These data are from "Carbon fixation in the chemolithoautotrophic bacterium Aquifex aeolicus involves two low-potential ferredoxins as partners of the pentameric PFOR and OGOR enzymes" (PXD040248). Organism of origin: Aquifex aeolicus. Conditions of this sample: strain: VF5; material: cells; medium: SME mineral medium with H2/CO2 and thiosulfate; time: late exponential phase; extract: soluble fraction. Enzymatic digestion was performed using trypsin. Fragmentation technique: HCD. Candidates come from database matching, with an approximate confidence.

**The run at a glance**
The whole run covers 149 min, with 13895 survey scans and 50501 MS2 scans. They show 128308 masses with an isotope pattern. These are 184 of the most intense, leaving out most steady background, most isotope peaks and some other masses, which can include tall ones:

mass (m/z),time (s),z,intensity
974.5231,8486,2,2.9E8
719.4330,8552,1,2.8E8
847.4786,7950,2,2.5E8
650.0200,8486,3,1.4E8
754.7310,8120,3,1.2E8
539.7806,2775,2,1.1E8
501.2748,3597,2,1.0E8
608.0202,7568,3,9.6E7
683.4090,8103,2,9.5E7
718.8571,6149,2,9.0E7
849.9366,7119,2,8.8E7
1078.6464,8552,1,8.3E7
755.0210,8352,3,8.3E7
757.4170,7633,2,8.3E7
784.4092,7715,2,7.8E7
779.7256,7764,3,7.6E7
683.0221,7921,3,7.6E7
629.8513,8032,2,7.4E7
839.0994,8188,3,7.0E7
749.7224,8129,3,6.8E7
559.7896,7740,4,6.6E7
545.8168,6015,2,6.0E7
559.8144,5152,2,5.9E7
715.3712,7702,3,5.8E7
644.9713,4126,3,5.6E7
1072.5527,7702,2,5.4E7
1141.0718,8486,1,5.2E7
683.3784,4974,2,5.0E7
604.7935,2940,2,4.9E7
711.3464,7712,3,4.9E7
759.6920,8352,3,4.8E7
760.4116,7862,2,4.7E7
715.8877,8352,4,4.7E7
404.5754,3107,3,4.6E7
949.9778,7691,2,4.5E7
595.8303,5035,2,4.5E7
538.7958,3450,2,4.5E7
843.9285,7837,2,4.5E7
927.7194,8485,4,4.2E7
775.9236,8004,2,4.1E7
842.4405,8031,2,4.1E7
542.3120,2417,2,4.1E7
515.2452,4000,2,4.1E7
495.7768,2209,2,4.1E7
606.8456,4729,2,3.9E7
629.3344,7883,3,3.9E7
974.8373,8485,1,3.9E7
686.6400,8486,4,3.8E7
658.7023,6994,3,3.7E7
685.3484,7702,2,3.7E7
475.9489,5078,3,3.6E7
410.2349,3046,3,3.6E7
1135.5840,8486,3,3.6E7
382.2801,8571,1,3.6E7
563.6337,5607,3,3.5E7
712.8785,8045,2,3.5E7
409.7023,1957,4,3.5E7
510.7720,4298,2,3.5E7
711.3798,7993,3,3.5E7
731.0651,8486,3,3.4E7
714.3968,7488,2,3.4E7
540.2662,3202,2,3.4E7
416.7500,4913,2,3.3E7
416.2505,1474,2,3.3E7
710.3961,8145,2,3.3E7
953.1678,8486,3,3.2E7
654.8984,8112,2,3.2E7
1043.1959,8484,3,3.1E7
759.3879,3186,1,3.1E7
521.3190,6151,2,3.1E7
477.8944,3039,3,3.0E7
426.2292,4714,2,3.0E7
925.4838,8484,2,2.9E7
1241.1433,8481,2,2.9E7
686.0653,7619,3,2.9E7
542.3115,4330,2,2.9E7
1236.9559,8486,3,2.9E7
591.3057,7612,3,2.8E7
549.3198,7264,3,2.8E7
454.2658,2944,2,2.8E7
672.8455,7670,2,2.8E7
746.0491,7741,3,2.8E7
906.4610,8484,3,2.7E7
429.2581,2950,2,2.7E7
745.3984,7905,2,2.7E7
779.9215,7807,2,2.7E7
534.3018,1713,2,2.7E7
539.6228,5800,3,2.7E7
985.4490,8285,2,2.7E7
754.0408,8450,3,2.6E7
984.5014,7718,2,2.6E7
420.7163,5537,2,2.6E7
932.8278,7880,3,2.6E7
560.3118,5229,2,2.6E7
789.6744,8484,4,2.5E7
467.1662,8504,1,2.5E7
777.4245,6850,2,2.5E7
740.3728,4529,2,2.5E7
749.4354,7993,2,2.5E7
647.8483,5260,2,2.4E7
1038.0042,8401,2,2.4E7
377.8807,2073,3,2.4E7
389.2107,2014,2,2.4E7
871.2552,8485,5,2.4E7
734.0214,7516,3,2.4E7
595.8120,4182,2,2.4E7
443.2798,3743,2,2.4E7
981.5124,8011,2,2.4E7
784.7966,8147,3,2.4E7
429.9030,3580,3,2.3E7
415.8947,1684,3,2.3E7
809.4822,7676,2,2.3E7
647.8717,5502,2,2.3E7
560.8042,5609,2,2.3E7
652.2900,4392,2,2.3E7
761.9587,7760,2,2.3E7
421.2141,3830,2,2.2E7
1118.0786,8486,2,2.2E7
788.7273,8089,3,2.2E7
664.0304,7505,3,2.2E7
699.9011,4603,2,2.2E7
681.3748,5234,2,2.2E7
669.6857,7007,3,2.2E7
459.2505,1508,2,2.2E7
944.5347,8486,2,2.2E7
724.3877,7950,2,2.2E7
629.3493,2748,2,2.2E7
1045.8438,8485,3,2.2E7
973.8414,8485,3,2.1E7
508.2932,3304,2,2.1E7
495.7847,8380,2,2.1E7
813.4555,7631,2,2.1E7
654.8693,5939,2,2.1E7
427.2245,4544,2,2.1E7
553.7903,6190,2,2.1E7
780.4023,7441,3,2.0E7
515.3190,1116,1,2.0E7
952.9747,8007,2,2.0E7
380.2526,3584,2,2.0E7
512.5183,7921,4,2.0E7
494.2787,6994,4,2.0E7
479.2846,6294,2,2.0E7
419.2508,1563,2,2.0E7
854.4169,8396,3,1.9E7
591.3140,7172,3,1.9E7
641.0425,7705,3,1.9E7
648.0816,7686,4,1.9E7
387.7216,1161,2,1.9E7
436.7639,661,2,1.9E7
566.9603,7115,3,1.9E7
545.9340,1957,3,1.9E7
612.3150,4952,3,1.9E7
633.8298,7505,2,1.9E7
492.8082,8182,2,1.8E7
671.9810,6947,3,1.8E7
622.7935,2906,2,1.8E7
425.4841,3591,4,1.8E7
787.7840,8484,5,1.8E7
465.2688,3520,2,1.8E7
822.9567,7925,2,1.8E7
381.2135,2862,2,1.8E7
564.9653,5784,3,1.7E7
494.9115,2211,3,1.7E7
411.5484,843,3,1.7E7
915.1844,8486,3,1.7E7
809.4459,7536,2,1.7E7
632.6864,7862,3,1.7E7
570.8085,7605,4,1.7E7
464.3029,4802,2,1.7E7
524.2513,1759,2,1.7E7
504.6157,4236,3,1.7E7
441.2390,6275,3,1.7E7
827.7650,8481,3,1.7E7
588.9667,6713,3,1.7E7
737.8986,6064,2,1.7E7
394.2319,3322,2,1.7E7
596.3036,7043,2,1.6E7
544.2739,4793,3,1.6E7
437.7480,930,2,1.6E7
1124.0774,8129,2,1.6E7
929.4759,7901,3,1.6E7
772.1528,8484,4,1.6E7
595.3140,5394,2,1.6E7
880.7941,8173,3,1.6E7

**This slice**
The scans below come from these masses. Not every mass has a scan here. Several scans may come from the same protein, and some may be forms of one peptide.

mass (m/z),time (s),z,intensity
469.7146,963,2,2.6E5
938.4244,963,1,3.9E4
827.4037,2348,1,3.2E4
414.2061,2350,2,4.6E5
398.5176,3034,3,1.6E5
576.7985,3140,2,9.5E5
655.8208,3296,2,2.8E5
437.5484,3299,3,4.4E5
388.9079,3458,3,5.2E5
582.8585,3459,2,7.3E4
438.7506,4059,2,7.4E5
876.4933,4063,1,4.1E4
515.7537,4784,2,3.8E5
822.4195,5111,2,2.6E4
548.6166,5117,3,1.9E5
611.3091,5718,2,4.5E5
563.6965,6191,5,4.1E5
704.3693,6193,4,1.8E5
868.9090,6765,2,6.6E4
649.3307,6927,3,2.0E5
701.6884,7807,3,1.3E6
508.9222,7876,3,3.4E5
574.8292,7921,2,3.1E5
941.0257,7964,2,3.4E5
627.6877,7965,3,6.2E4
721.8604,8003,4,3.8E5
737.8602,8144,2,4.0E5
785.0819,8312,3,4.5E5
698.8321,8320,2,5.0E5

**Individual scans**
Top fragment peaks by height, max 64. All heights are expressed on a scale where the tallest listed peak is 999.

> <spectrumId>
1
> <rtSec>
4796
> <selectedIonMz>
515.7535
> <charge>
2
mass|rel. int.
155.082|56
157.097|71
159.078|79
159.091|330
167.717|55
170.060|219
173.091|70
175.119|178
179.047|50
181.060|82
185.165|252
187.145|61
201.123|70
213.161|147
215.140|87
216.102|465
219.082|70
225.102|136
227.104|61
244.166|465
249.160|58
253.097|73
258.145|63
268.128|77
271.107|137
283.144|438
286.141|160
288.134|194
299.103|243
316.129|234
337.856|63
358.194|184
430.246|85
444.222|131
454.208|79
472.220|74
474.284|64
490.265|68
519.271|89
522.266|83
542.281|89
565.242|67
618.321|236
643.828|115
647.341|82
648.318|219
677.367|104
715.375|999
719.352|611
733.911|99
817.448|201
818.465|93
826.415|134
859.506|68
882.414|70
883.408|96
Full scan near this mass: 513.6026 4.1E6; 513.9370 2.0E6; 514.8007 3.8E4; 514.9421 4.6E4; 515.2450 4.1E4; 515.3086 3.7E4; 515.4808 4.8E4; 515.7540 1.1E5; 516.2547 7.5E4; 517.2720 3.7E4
Peptide call: WEPSTWPK 0.98
Peaks accounted for: [(159.091, "Imm-W"), (244.166, "y2"), (268.128, "internal-PST-H2O"), (286.141, "internal-PST"), (288.134, "a2"), (316.129, "b2"), (358.194, "y6++"), (430.246, "y3"), (472.220, "internal-PSTW"), (618.321, "y5"), (715.375, "y6"), (826.415, "y7-H2O")]

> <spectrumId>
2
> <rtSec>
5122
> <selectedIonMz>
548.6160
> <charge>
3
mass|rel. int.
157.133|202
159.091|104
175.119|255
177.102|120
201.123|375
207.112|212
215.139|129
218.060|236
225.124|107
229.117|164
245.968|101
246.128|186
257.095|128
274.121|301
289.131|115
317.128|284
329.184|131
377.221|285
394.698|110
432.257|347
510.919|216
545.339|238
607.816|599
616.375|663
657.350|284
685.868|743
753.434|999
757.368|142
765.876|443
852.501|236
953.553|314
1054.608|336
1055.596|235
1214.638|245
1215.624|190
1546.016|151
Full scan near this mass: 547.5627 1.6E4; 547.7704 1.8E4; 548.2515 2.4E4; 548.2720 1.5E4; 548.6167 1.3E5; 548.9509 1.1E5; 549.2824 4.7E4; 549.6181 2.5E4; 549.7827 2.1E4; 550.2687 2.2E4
Peptide call: IC[Carbamidomethyl]GVC[Carbamidomethyl]TTVHAIASVR 0.99
Peaks accounted for: [(175.119, "y1"), (201.123, "internal-TV"), (218.060, "internal-C[Carbamidomethyl]G"), (246.128, "a2"), (274.121, "b2"), (317.128, "internal-C[Carbamidomethyl]GV"), (377.221, "y7++"), (432.257, "y4"), (510.919, "y14+++"), (545.339, "y5"), (607.816, "y11++"), (616.375, "y6"), (657.350, "y12++"), (685.868, "y13++"), (753.434, "y7"), (757.368, "y14-NH3++"), (765.876, "y14++"), (852.501, "y8"), (953.553, "y9"), (1054.608, "y10"), (1214.638, "y11")]

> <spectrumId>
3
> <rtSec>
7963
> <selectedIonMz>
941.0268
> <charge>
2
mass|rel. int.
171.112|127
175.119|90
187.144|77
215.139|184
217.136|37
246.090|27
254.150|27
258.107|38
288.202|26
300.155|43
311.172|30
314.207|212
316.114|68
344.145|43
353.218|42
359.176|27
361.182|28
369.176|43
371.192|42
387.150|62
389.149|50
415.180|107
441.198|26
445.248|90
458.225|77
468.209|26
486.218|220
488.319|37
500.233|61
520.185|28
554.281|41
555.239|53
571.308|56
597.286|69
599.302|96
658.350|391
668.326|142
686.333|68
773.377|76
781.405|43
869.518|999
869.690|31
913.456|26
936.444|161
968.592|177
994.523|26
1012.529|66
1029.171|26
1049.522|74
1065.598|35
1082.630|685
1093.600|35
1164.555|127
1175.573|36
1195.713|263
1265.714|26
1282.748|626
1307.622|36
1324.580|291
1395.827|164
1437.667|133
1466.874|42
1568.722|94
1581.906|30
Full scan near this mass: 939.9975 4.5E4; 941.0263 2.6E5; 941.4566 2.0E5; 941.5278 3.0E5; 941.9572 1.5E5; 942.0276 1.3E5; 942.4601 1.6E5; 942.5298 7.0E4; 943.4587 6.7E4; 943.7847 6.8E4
Peptide call: AVEDALSINVPVNASLLR 0.99
Peaks accounted for: [(171.112, "b2"), (175.119, "y1"), (288.202, "y2"), (300.155, "b3"), (311.172, "internal-NVP"), (316.114, "internal-EDA"), (344.145, "internal-VED"), (415.180, "b4"), (458.225, "a5"), (468.209, "b5-H2O"), (486.218, "b5"), (488.319, "y4"), (571.308, "a6"), (599.302, "b6"), (668.326, "b7-H2O"), (686.333, "b7"), (781.405, "b8-H2O"), (869.518, "y8"), (913.456, "b9"), (968.592, "y9"), (994.523, "b10-H2O"), (1012.529, "b10"), (1065.598, "y10-NH3"), (1082.630, "y10"), (1195.713, "y11"), (1265.714, "y12-NH3"), (1282.748, "y12"), (1395.827, "y13"), (1466.874, "y14")]
Probably co-isolated: TLVMIC[Carbamidomethyl]DIYDPVTGER [z=2] - b2 215.139, b3 314.207, y3 361.182, b4 445.248, y6 658.350, y7 773.377, y8 936.444, y9 1049.522, y10 1164.555, y11 1324.580, y12 1437.667

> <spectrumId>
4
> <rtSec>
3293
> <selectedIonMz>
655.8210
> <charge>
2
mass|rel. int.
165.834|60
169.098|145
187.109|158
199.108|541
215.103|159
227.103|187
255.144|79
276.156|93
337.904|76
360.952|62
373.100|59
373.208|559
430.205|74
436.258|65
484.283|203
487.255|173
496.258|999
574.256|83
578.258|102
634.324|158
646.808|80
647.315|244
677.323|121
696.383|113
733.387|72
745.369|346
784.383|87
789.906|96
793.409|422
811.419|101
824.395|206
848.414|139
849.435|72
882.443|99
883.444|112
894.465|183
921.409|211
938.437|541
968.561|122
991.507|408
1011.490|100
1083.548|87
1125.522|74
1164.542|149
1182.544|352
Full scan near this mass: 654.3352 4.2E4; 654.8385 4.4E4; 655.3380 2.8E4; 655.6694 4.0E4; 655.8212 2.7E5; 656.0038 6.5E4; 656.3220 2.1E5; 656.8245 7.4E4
Peptide call: KGNYDVFNPEK 0.99
Peaks accounted for: [(169.098, "b2-NH3"), (187.109, "internal-DV-CO"), (199.108, "internal-PE-CO"), (215.103, "internal-DV"), (227.103, "internal-PE"), (276.156, "y2"), (373.208, "y3"), (487.255, "y4"), (574.256, "b10-NH3++"), (578.258, "b5"), (634.324, "y5"), (647.315, "prec-NH3++"), (677.323, "b6"), (733.387, "y6"), (824.395, "b7"), (848.414, "y7"), (921.409, "b8-NH3"), (938.437, "b8"), (1011.490, "y8"), (1125.522, "y9"), (1164.542, "b10"), (1182.544, "y10")]

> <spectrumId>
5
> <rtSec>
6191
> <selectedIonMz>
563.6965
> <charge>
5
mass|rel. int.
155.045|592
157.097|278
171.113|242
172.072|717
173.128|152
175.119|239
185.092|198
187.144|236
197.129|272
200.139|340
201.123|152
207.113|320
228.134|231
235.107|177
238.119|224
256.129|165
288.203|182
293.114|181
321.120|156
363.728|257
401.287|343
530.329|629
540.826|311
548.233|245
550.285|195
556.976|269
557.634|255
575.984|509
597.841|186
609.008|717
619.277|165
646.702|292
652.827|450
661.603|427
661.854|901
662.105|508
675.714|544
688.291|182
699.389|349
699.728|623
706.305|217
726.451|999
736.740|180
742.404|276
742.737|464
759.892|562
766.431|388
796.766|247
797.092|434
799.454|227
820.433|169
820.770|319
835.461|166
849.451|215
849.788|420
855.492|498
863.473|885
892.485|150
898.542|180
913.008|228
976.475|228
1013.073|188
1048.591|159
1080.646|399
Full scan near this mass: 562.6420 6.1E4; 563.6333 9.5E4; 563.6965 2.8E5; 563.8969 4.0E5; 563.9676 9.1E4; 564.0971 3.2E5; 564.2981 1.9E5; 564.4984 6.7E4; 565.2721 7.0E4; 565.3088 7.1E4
Peptide call: GNPSAYEASLVGHSLHNPKEPVEILR 0.99
Peaks accounted for: [(155.045, "b2-NH3"), (157.097, "internal-VG"), (172.072, "b2"), (173.128, "internal-SL-CO"), (175.119, "y1"), (185.092, "internal-PS"), (197.129, "internal-PV"), (201.123, "internal-SL"), (207.113, "internal-AY-CO"), (235.107, "internal-AY"), (238.119, "internal-PSA-H2O"), (256.129, "internal-PSA"), (288.203, "y2"), (293.114, "internal-YE"), (363.728, "y6++"), (401.287, "y3"), (530.329, "y4"), (540.826, "y9++"), (548.233, "internal-PSAYE"), (556.976, "y14+++"), (575.984, "y15+++"), (597.841, "y10++"), (609.008, "y16+++"), (619.277, "internal-PSAYEA"), (646.702, "y17+++"), (675.714, "y18+++"), (699.389, "y19+++"), (699.728, "y19+++ iso1"), (726.451, "y6"), (742.404, "y20+++"), (742.737, "y20+++ iso1"), (766.431, "y13++"), (796.766, "y21+++"), (820.433, "y22+++"), (820.770, "y22+++ iso1"), (849.451, "y23+++"), (849.788, "y23+++ iso1"), (855.492, "y7"), (863.473, "y15++"), (913.008, "y16++"), (1013.073, "y18++"), (1048.591, "y19++"), (1080.646, "y9")]

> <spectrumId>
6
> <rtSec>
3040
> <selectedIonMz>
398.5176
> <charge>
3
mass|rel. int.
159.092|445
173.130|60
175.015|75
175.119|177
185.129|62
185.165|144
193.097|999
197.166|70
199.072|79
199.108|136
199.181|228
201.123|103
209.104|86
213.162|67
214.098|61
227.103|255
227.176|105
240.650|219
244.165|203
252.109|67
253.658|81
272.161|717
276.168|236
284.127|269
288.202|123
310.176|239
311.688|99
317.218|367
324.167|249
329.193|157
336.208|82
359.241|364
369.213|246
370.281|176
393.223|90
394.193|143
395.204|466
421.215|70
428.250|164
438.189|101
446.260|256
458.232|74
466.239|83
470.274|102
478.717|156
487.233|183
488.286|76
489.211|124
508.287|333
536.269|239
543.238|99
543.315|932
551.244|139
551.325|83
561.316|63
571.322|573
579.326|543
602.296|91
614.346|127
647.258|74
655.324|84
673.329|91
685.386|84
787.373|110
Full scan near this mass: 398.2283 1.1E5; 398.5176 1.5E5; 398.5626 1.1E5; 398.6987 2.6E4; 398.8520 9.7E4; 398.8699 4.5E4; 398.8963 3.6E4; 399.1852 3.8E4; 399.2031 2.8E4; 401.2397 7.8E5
Peptide call: GYWNHPEYK 0.99
Peaks accounted for: [(159.092, "Imm-W"), (193.097, "a2"), (310.176, "y2"), (394.193, "y6++"), (421.215, "y3-H2O"), (438.189, "internal-WNH"), (478.717, "y7-NH3++"), (487.233, "y7++"), (536.269, "y4"), (655.324, "y5-H2O"), (673.329, "y5"), (787.373, "y6")]
Probably co-isolated: SVHAIAAPEGLK [z=3] - y3 317.218, b3 324.167, b4 395.204, y4 446.260, b5 508.287, y5 543.315, b6 579.326, y6 614.346, y7 685.386

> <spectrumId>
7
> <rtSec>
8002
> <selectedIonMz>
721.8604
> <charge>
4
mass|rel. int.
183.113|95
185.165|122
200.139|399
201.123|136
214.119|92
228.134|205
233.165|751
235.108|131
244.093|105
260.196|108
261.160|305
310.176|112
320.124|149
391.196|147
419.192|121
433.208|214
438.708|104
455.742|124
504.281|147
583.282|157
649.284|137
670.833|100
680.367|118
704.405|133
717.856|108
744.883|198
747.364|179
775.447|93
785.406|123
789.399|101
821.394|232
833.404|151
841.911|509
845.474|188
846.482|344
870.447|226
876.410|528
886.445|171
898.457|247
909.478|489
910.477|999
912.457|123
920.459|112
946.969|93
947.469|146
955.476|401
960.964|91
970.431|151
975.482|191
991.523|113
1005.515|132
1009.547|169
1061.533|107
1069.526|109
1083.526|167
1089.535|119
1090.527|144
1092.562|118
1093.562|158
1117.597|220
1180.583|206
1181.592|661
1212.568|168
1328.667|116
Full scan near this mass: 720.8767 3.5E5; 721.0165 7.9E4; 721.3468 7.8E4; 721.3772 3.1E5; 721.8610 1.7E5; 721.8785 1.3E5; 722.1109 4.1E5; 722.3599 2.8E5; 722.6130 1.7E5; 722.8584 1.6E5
Peptide call: NLKDFEEVNINEVKEYVTHSWYK 0.99
Peaks accounted for: [(200.139, "a2"), (228.134, "b2"), (310.176, "y2"), (391.196, "internal-KDF"), (438.708, "b7++"), (504.281, "internal-LKDF"), (583.282, "y4"), (670.833, "y10++"), (747.364, "b6"), (821.394, "y6"), (833.404, "y13-NH3++"), (841.911, "y13++"), (876.410, "b7"), (886.445, "y21+++"), (898.457, "y14++"), (920.459, "y7"), (946.969, "y15-NH3++"), (947.469, "y15-NH3++ iso1"), (955.476, "y15++"), (975.482, "b8"), (1061.533, "a9"), (1069.526, "y17++"), (1083.526, "y8"), (1089.535, "b9"), (1212.568, "y9")]

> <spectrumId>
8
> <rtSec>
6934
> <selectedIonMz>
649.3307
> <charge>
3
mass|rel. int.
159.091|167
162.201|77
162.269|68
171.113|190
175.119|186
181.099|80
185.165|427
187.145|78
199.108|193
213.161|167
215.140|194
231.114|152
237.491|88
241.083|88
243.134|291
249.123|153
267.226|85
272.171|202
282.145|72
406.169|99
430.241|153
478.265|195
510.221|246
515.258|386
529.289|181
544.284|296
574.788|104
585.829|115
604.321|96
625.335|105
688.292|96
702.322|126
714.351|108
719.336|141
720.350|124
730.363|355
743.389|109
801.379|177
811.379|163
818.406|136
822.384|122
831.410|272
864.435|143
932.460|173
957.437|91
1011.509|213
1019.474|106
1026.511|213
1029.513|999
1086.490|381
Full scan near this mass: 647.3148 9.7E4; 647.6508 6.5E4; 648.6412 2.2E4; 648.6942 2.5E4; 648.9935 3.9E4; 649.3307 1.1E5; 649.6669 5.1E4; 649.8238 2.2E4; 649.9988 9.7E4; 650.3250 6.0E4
Peptide call: LENYQAVVPTTWNASPR 0.99
Peaks accounted for: [(159.091, "Imm-W"), (171.113, "internal-AV"), (175.119, "y1"), (181.099, "internal-PT-H2O"), (199.108, "internal-PT"), (215.140, "a2"), (243.134, "b2"), (272.171, "y2"), (430.241, "y4"), (515.258, "y9++"), (544.284, "y5"), (719.336, "b6"), (730.363, "y6"), (801.379, "b7-NH3"), (818.406, "b7"), (831.410, "y7"), (932.460, "y8"), (1011.509, "y9-H2O"), (1029.513, "y9")]

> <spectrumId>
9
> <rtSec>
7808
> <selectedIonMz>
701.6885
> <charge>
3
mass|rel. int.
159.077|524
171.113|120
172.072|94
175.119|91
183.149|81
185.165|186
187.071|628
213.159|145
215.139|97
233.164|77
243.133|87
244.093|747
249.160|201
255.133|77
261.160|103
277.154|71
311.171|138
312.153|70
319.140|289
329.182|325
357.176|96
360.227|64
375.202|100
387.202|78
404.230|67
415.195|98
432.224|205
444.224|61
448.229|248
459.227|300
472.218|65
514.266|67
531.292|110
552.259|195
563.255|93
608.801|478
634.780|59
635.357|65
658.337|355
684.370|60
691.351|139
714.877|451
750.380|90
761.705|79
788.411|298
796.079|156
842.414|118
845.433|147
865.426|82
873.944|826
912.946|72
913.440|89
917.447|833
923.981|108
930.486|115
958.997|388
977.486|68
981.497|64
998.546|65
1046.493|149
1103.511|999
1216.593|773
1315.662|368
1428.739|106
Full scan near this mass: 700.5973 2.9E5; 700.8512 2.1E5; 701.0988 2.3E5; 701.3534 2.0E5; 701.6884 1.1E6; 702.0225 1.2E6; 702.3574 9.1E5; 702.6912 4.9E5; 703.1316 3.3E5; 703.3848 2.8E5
Peptide call: GEGLGNFLVLGEPEKDSWR 0.99
Peaks accounted for: [(159.077, "a2"), (171.113, "internal-GL"), (172.072, "internal-GN"), (175.119, "y1"), (185.165, "internal-LV-CO"), (187.071, "b2"), (213.159, "internal-LV"), (233.164, "internal-FL-CO"), (244.093, "b3"), (261.160, "internal-FL"), (319.140, "internal-GNF"), (329.182, "a4"), (357.176, "b4"), (360.227, "internal-FLV"), (375.202, "internal-NFL"), (432.224, "internal-LGNF"), (448.229, "y3"), (459.227, "y7++"), (552.259, "y9++"), (563.255, "y4"), (608.801, "y10++"), (658.337, "y11++"), (691.351, "y5"), (714.877, "y12++"), (788.411, "y13++"), (845.433, "y14++"), (865.426, "y15-NH3++"), (873.944, "y15++"), (917.447, "y7"), (930.486, "y16++"), (958.997, "y17++"), (1046.493, "y8"), (1103.511, "y9"), (1216.593, "y10"), (1315.662, "y11"), (1428.739, "y12")]

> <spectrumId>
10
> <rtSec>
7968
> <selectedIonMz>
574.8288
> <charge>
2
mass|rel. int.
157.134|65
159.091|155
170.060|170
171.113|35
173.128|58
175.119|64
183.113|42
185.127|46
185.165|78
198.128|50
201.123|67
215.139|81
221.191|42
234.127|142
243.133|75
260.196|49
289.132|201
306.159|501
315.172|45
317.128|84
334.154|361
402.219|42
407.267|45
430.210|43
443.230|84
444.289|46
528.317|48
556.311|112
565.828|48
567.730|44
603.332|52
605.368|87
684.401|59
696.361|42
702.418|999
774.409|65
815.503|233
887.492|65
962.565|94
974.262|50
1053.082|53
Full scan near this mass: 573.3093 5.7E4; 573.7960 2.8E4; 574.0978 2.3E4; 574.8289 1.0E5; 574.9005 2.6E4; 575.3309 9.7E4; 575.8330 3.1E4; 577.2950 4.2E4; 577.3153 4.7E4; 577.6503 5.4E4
Peptide call: WFIPPTFIK 0.99
Peaks accounted for: [(159.091, "Imm-W"), (260.196, "y2"), (306.159, "a2"), (334.154, "b2"), (407.267, "y3"), (443.230, "internal-PPTF"), (556.311, "internal-PPTFI"), (565.828, "prec-H2O++"), (605.368, "y5"), (684.401, "y6-H2O"), (702.418, "y6"), (815.503, "y7"), (962.565, "y8")]

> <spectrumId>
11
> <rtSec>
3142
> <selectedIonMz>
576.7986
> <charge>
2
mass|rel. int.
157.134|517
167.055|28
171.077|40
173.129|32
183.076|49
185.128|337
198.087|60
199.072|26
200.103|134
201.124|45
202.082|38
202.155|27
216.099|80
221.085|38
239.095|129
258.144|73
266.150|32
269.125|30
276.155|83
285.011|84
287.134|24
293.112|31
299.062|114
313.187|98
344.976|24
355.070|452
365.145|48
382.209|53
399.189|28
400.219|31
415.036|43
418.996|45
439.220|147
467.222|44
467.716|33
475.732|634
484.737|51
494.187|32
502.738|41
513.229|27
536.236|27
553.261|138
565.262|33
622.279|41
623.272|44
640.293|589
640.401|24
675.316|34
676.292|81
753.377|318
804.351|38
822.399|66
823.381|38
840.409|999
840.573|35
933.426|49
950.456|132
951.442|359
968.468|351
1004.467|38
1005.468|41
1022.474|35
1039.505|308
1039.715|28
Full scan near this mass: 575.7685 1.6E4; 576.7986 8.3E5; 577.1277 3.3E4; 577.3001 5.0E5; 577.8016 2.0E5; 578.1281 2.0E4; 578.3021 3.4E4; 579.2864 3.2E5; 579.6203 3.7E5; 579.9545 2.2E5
Peptide call: LAQSLSNYEK 0.99
Peaks accounted for: [(157.134, "a2"), (173.129, "internal-SL-CO"), (185.128, "b2"), (198.087, "internal-QS-H2O"), (200.103, "internal-AQ"), (201.124, "internal-SL"), (202.082, "internal-SN"), (216.099, "internal-QS"), (258.144, "y2-H2O"), (269.125, "internal-AQS-H2O"), (276.155, "y2"), (287.134, "internal-AQS"), (293.112, "internal-YE"), (313.187, "b3"), (365.145, "internal-SNY"), (382.209, "b4-H2O"), (400.219, "b4"), (439.220, "y3"), (475.732, "y8-H2O++"), (484.737, "y8++"), (494.187, "internal-SNYE"), (536.236, "y4-NH3"), (553.261, "y4"), (622.279, "y5-H2O"), (623.272, "y5-NH3"), (640.293, "y5"), (753.377, "y6"), (822.399, "y7-H2O"), (823.381, "y7-NH3"), (840.409, "y7"), (950.456, "y8-H2O"), (951.442, "y8-NH3"), (968.468, "y8"), (1022.474, "y9-NH3"), (1039.505, "y9")]

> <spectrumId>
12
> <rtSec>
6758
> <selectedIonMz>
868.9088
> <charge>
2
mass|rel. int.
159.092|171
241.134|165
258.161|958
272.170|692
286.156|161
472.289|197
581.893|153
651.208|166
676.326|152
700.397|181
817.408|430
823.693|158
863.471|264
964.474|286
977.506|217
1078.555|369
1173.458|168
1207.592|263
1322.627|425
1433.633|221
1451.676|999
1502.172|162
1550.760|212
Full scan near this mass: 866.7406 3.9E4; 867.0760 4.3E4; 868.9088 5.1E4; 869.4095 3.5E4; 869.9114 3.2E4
Peptide call: WVEDETNYEVSIPR 0.99
Peaks accounted for: [(159.092, "Imm-W"), (258.161, "a2"), (272.170, "y2"), (286.156, "b2"), (472.289, "y4"), (700.397, "y6"), (863.471, "y7"), (977.506, "y8"), (1078.555, "y9"), (1207.592, "y10"), (1322.627, "y11"), (1433.633, "y12-H2O"), (1451.676, "y12"), (1550.760, "y13")]

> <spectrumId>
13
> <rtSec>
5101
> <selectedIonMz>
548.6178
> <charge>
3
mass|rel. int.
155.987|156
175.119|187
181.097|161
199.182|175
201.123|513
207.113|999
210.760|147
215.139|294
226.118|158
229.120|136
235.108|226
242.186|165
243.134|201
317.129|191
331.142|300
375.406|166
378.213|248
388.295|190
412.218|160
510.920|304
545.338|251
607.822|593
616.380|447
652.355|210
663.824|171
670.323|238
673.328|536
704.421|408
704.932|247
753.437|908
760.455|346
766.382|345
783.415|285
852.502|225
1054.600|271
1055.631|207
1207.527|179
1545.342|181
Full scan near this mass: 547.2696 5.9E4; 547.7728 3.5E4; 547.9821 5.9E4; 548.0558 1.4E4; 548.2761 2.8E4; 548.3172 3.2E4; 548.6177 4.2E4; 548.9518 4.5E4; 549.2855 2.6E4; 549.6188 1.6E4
The same precursor as scan 2 and at about the same time. Shared peaks include that scan's y1, y5, y6, y7, y8, y10, y11++ and y14+++.
Peptide call: IC[Carbamidomethyl]GVC[Carbamidomethyl]TTVHAIASVR 0.99
Peaks accounted for: [(175.119, "y1"), (317.129, "internal-C[Carbamidomethyl]GV"), (331.142, "b3"), (510.920, "y14+++"), (545.338, "y5"), (607.822, "y11++"), (616.380, "y6"), (753.437, "y7"), (852.502, "y8"), (1054.600, "y10")]

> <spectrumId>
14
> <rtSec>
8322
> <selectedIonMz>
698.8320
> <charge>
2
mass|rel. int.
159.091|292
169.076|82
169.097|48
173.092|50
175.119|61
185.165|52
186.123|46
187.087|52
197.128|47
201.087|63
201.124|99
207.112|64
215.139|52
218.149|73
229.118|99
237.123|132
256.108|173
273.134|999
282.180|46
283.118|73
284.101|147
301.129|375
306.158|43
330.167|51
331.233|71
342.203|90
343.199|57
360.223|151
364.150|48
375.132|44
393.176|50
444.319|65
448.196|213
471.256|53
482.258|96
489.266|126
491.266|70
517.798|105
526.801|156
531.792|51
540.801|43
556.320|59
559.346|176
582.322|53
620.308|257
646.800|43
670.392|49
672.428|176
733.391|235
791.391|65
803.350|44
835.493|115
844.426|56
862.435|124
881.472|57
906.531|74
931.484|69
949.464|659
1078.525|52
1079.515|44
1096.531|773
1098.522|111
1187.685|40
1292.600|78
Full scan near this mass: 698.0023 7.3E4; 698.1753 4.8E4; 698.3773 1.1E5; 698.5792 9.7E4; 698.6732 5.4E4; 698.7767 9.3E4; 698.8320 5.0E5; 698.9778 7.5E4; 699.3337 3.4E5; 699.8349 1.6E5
Peptide call: NWFSELMENVK 0.99
Peaks accounted for: [(159.091, "Imm-W"), (273.134, "a2"), (283.118, "b2-H2O"), (284.101, "b2-NH3"), (301.129, "b2"), (330.167, "internal-SEL"), (343.199, "y3-NH3"), (360.223, "y3"), (364.150, "internal-FSE"), (375.132, "internal-MEN"), (448.196, "b3"), (471.256, "y4-H2O"), (489.266, "y4"), (620.308, "y5"), (733.391, "y6"), (844.426, "y7-H2O"), (862.435, "y7"), (949.464, "y8"), (1078.525, "y9-H2O"), (1079.515, "y9-NH3"), (1096.531, "y9")]

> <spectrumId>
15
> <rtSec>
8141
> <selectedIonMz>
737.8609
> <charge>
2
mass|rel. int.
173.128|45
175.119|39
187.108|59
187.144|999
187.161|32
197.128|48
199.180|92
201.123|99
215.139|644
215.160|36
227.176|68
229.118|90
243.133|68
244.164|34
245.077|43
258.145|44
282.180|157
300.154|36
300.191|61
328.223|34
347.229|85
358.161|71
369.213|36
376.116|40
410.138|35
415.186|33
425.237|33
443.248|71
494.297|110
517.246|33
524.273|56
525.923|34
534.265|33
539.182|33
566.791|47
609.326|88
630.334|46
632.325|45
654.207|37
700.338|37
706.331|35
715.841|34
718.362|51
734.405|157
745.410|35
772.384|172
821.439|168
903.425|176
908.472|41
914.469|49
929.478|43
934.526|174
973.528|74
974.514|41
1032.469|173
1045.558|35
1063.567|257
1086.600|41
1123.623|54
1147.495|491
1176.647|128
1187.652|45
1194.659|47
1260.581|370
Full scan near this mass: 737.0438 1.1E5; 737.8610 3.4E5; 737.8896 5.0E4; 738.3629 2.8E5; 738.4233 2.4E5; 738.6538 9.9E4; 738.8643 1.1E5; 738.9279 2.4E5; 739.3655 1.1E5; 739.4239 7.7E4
Peptide call: TLIDEMYDFTVK 0.99
Peaks accounted for: [(173.128, "internal-TV-CO"), (187.144, "a2"), (197.128, "b2-H2O"), (199.180, "internal-LI-CO"), (201.123, "internal-TV"), (215.139, "b2"), (227.176, "internal-LI"), (229.118, "internal-ID"), (245.077, "internal-DE"), (328.223, "b3"), (347.229, "y3"), (358.161, "internal-IDE"), (376.116, "internal-DEM"), (410.138, "internal-MYD"), (425.237, "b4-H2O"), (443.248, "b4"), (494.297, "y4"), (539.182, "internal-DEMY"), (609.326, "y5"), (772.384, "y6"), (903.425, "y7"), (1032.469, "y8"), (1147.495, "y9"), (1260.581, "y10")]
Probably co-isolated: VSLLELSPITFEK [z=2] - b2 187.108, b3 300.191, y4 524.273, y6 734.405, y7 821.439, y8 934.526, y9 1063.567, y10 1176.647

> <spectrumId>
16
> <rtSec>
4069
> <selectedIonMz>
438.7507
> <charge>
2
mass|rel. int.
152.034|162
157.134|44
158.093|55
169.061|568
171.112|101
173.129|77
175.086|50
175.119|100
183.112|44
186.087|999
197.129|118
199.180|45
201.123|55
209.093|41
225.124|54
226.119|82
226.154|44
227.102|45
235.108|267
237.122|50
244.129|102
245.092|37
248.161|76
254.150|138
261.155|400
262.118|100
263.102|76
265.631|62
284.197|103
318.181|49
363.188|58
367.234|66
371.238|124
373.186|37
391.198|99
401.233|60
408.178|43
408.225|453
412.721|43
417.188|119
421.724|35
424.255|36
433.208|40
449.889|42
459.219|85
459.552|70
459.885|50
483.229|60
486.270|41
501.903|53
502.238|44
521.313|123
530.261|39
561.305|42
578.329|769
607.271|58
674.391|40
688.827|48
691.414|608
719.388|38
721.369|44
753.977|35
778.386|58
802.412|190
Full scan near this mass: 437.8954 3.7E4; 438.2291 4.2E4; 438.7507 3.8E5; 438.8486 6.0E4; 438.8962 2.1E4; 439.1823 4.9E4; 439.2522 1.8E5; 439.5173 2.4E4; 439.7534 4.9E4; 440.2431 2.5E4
Peptide call: GQLGIFNK 0.99
Peaks accounted for: [(158.093, "a2"), (169.061, "b2-NH3"), (171.112, "internal-LG"), (186.087, "b2"), (244.129, "y2-NH3"), (261.155, "y2"), (262.118, "internal-FN"), (284.197, "internal-LGI"), (318.181, "internal-GIF"), (391.198, "y3-NH3"), (408.225, "y3"), (521.313, "y4"), (561.305, "y5-NH3"), (578.329, "y5"), (674.391, "y6-NH3"), (691.414, "y6")]

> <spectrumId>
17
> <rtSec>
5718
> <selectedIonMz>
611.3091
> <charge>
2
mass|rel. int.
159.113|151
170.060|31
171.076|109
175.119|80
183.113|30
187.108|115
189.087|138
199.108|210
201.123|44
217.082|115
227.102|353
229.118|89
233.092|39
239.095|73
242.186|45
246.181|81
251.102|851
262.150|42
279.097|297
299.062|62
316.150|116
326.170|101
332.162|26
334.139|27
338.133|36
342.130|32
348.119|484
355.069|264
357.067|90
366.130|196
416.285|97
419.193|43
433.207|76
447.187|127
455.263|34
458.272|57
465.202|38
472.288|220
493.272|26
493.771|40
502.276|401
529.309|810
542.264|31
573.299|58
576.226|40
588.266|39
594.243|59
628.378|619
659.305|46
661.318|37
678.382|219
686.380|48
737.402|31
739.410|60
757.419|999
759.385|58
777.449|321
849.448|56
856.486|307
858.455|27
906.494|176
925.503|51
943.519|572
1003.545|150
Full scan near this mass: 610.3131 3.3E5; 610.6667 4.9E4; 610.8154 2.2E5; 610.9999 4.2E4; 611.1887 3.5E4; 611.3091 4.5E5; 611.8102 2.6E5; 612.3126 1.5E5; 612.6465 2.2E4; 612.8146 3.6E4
Peptide call: DYSVEVGPLSR 0.99
Peaks accounted for: [(159.113, "internal-SV-CO"), (175.119, "y1"), (183.113, "internal-LS-H2O"), (187.108, "internal-SV"), (201.123, "internal-LS"), (229.118, "internal-VE"), (251.102, "a2"), (262.150, "y2"), (279.097, "b2"), (316.150, "internal-SVE"), (338.133, "a3"), (348.119, "b3-H2O"), (366.130, "b3"), (447.187, "b4-H2O"), (455.263, "y4-NH3"), (465.202, "b4"), (472.288, "y4"), (529.309, "y5"), (576.226, "b5-H2O"), (594.243, "b5"), (628.378, "y6"), (739.410, "y7-H2O"), (757.419, "y7"), (856.486, "y8"), (925.503, "y9-H2O"), (943.519, "y9")]
Probably co-isolated: TDPEVFDAVVK [z=2] - b2 217.082, y2 246.181, y4 416.285, y6 678.382, y7 777.449, y8 906.494, y9 1003.545

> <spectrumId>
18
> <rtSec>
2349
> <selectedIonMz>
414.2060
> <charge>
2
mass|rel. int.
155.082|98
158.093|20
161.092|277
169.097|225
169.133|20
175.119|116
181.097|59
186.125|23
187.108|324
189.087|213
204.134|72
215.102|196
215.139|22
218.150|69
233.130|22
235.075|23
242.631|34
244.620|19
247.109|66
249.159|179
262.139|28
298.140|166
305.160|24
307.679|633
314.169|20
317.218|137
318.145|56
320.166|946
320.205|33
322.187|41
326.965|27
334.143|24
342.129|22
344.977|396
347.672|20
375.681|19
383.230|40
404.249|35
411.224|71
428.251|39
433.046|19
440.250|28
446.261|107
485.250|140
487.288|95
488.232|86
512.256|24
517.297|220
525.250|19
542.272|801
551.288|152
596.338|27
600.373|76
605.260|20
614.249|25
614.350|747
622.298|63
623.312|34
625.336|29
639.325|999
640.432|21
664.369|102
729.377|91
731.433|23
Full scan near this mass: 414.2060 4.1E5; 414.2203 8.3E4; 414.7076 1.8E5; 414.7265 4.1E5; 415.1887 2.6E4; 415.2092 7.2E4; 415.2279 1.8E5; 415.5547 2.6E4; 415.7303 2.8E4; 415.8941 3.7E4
Peptide call: STPGYFR 0.99
Peaks accounted for: [(155.082, "internal-PG"), (158.093, "y1-NH3"), (161.092, "a2"), (175.119, "y1"), (189.087, "b2"), (305.160, "y2-NH3"), (318.145, "internal-PGY"), (320.166, "y5++"), (322.187, "y2"), (485.250, "y3"), (525.250, "y4-NH3"), (542.272, "y4"), (622.298, "y5-NH3"), (639.325, "y5")]
Probably co-isolated: VDPAELGK [z=2] - y2 204.134, b2 215.102, y3 317.218, y4 446.261, y5 517.297, y6 614.350, y7 729.377

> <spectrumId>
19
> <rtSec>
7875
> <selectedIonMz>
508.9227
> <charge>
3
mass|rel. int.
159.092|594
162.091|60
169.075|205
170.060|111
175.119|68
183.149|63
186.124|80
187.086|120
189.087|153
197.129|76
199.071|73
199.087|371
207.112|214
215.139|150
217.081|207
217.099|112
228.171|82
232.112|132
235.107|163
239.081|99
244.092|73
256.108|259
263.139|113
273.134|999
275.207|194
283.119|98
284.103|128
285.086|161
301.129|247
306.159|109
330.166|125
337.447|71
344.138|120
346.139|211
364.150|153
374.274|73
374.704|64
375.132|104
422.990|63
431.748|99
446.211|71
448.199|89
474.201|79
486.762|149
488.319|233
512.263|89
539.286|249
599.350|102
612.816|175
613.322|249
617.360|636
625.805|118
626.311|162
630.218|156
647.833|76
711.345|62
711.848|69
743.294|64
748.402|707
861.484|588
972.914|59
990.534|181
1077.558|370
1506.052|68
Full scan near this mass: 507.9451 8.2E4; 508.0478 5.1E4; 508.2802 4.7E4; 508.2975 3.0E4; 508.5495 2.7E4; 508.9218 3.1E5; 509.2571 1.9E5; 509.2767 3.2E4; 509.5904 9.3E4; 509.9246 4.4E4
Relative to scan 14, this peptide measures about 128.10 Da heavier. Shared peaks include scan 14's b2 and b3. Moved by the same mass: that scan's y3 to 488.319 (y4 here), y4 to 617.360 (y5 here), y5 to 748.402 (y6 here), y6 to 861.484 (y7 here), y7 to 990.534 (y8 here).
Peptide call: NWFSELMENVKK 0.99
Peaks accounted for: [(159.092, "Imm-W"), (189.087, "internal-SE-CO"), (199.071, "internal-SE-H2O"), (207.112, "internal-FS-CO"), (217.081, "internal-SE"), (217.099, "internal-FS-H2O"), (228.171, "internal-VK"), (235.107, "internal-FS"), (244.092, "internal-EN"), (273.134, "a2"), (275.207, "y2"), (283.119, "b2-H2O"), (284.103, "b2-NH3"), (301.129, "b2"), (330.166, "internal-SEL"), (346.139, "internal-FSE-H2O"), (364.150, "internal-FSE"), (374.274, "y3"), (374.704, "y6++"), (375.132, "internal-MEN"), (448.199, "b3"), (474.201, "internal-MENV"), (486.762, "y8-H2O++"), (488.319, "y4"), (539.286, "y9++"), (599.350, "y5-H2O"), (612.816, "y10++"), (613.322, "y10++ iso1"), (617.360, "y5"), (748.402, "y6"), (861.484, "y7"), (990.534, "y8"), (1077.558, "y9")]

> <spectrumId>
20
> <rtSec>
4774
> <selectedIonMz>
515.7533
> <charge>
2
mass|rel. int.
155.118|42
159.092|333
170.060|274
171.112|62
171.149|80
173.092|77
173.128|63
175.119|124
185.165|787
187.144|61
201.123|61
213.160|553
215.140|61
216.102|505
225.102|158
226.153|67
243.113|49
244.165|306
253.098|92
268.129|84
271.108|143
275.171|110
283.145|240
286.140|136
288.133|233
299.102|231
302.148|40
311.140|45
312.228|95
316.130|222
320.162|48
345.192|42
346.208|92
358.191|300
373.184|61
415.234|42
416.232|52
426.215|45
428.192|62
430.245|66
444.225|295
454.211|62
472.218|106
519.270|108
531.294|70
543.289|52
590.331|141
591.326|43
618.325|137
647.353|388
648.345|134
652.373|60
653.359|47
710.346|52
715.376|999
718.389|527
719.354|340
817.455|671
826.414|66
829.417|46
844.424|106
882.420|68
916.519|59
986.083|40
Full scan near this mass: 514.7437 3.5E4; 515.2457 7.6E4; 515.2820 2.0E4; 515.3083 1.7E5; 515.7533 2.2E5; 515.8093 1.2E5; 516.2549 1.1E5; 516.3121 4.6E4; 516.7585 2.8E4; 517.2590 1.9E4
Same precursor as scan 1 and at about the same time. Recurring here: scan 1's b2, y2, y3, y5, y6 and y6++.
Peptide call: WEPSTWPK 0.99
Peaks accounted for: [(159.092, "Imm-W"), (226.153, "y2-H2O"), (244.165, "y2"), (268.129, "internal-PST-H2O"), (286.140, "internal-PST"), (288.133, "a2"), (316.130, "b2"), (358.191, "y6++"), (430.245, "y3"), (472.218, "internal-PSTW"), (531.294, "y4"), (618.325, "y5"), (715.376, "y6"), (826.414, "y7-H2O"), (844.424, "y7")]
Probably co-isolated: IVVAGPFAAGK [z=2] - b2 213.160, y3 275.171, b3 312.228, y4 346.208, y6 590.331, y7 647.353, y8 718.389, y9 817.455, y10 916.519

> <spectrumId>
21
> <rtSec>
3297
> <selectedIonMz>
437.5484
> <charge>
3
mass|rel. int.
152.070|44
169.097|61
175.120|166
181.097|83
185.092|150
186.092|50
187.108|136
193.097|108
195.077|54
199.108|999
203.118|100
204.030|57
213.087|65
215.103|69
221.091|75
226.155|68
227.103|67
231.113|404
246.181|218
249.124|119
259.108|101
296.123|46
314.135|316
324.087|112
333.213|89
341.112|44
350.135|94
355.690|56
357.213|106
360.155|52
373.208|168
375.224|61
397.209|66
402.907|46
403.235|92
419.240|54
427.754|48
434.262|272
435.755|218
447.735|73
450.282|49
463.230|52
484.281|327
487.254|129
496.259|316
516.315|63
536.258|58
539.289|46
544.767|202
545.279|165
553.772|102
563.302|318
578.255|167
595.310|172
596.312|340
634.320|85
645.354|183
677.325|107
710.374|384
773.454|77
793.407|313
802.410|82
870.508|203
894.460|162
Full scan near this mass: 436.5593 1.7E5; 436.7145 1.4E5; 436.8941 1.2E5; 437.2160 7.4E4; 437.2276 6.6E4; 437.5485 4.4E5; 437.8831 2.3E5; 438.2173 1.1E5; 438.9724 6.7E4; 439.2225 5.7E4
Same neutral mass as scan 4, at another charge and at about the same time. Shared peaks include that scan's b5, b6, y3, y4 and y5.
Peptide call: KGNYDVFNPEK 0.90
Peaks accounted for: [(169.097, "b2-NH3"), (187.108, "y3++"), (373.208, "y3"), (463.230, "b4"), (487.254, "y4"), (578.255, "b5"), (634.320, "y5"), (677.325, "b6")]

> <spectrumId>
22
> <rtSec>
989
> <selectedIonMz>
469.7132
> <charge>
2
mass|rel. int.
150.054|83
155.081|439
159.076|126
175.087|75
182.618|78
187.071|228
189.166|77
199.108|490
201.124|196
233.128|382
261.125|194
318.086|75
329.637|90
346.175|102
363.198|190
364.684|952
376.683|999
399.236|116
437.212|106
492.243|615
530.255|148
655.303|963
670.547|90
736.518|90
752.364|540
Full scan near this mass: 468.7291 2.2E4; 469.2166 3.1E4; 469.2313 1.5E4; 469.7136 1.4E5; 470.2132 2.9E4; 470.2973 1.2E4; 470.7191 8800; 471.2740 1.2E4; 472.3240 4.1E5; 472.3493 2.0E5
Peptide call: ADPYETSR 0.99
Peaks accounted for: [(159.076, "a2"), (187.071, "b2"), (233.128, "internal-PY-CO"), (261.125, "internal-PY"), (346.175, "y3-NH3"), (363.198, "y3"), (376.683, "y6++"), (492.243, "y4"), (655.303, "y5"), (752.364, "y6")]

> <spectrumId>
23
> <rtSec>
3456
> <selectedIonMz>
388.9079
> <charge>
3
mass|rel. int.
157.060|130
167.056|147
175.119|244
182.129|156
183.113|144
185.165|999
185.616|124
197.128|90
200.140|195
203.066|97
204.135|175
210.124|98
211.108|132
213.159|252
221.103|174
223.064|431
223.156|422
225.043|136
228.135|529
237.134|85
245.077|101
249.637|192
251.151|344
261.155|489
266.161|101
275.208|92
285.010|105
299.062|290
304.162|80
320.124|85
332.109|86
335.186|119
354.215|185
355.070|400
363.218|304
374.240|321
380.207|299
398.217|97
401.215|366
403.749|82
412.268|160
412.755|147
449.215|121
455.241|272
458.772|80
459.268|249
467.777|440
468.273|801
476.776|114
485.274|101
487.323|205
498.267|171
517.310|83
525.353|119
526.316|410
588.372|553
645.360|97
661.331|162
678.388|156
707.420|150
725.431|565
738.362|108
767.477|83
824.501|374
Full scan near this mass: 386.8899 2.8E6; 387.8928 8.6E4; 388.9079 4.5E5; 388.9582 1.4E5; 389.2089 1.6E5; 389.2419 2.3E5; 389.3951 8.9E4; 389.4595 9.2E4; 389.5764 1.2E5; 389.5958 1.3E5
Peptide call: IVQVHTIIGGK 0.99
Peaks accounted for: [(185.165, "a2"), (200.140, "internal-VQ-CO"), (204.135, "y2"), (213.159, "b2"), (228.135, "internal-VQ"), (237.134, "internal-VH"), (261.155, "y3"), (354.215, "y7-H2O++"), (363.218, "y7++"), (374.240, "y4"), (403.749, "y8-H2O++"), (412.755, "y8++"), (467.777, "y9-H2O++"), (468.273, "y9-NH3++"), (476.776, "y9++"), (487.323, "y5"), (517.310, "y10-H2O++"), (526.316, "y10++"), (588.372, "y6"), (678.388, "b6"), (707.420, "y7-H2O"), (725.431, "y7"), (824.501, "y8")]
Probably co-isolated: HIFGESDELIHKK [z=4] - b2 251.151, y2 275.208, b3 398.217, y3 412.268, b4 455.241, y4 525.353, y6 767.477

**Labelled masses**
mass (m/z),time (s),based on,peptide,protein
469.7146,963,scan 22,ADPYETSR,mbhL2
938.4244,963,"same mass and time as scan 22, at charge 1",ADPYETSR,mbhL2
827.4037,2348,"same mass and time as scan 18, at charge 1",STPGYFR,mbhL2
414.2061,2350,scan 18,STPGYFR,mbhL2
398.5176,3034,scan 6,GYWNHPEYK,mbhL2
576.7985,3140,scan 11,LAQSLSNYEK,mbhL2
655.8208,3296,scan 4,KGNYDVFNPEK,mbhL2
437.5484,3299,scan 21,KGNYDVFNPEK,mbhL2
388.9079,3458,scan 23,IVQVHTIIGGK,mbhL2
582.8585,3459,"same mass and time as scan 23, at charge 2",IVQVHTIIGGK,mbhL2
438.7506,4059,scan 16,GQLGIFNK,mbhL2
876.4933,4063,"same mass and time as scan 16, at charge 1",GQLGIFNK,mbhL2
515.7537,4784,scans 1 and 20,WEPSTWPK,mbhL2
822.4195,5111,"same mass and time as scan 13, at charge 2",IC[Carbamidomethyl]GVC[Carbamidomethyl]TTVHAIASVR,mbhL2
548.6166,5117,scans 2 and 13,IC[Carbamidomethyl]GVC[Carbamidomethyl]TTVHAIASVR,mbhL2
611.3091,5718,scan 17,DYSVEVGPLSR,mbhL2
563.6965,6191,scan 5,GNPSAYEASLVGHSLHNPKEPVEILR,mbhL2
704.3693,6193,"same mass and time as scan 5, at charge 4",GNPSAYEASLVGHSLHNPKEPVEILR,mbhL2
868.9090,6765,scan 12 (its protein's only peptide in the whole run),WVEDETNYEVSIPR,tilS (rests on one peptide)
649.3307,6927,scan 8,LENYQAVVPTTWNASPR,mbhL2
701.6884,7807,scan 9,GEGLGNFLVLGEPEKDSWR,mbhL2
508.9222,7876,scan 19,NWFSELMENVKK,mbhL2
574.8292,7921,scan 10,WFIPPTFIK,mbhL2
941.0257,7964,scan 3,AVEDALSINVPVNASLLR,mbhL2
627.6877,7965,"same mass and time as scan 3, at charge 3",AVEDALSINVPVNASLLR,mbhL2
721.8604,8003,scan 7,NLKDFEEVNINEVKEYVTHSWYK,mbhL2
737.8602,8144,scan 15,TLIDEMYDFTVK,mbhL2
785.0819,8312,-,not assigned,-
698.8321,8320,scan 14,NWFSELMENVK,mbhL2

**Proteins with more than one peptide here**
- Scans 1, 2, 3, 4, 5, 6, 7, 8, 9, 10, 11, 13, 14, 15, 16, 17, 18, 19, 20, 21, 22 and 23: 19 peptides of Hydrogenase large subunit (mbhL2, O67092). These scans cover residues 59-91, 124-148, 161-177, 200-210, 243-254, 274-292, 296-304, 307-329, 375-385, 438-467, 493-509 and 513-538 of its 564 residues.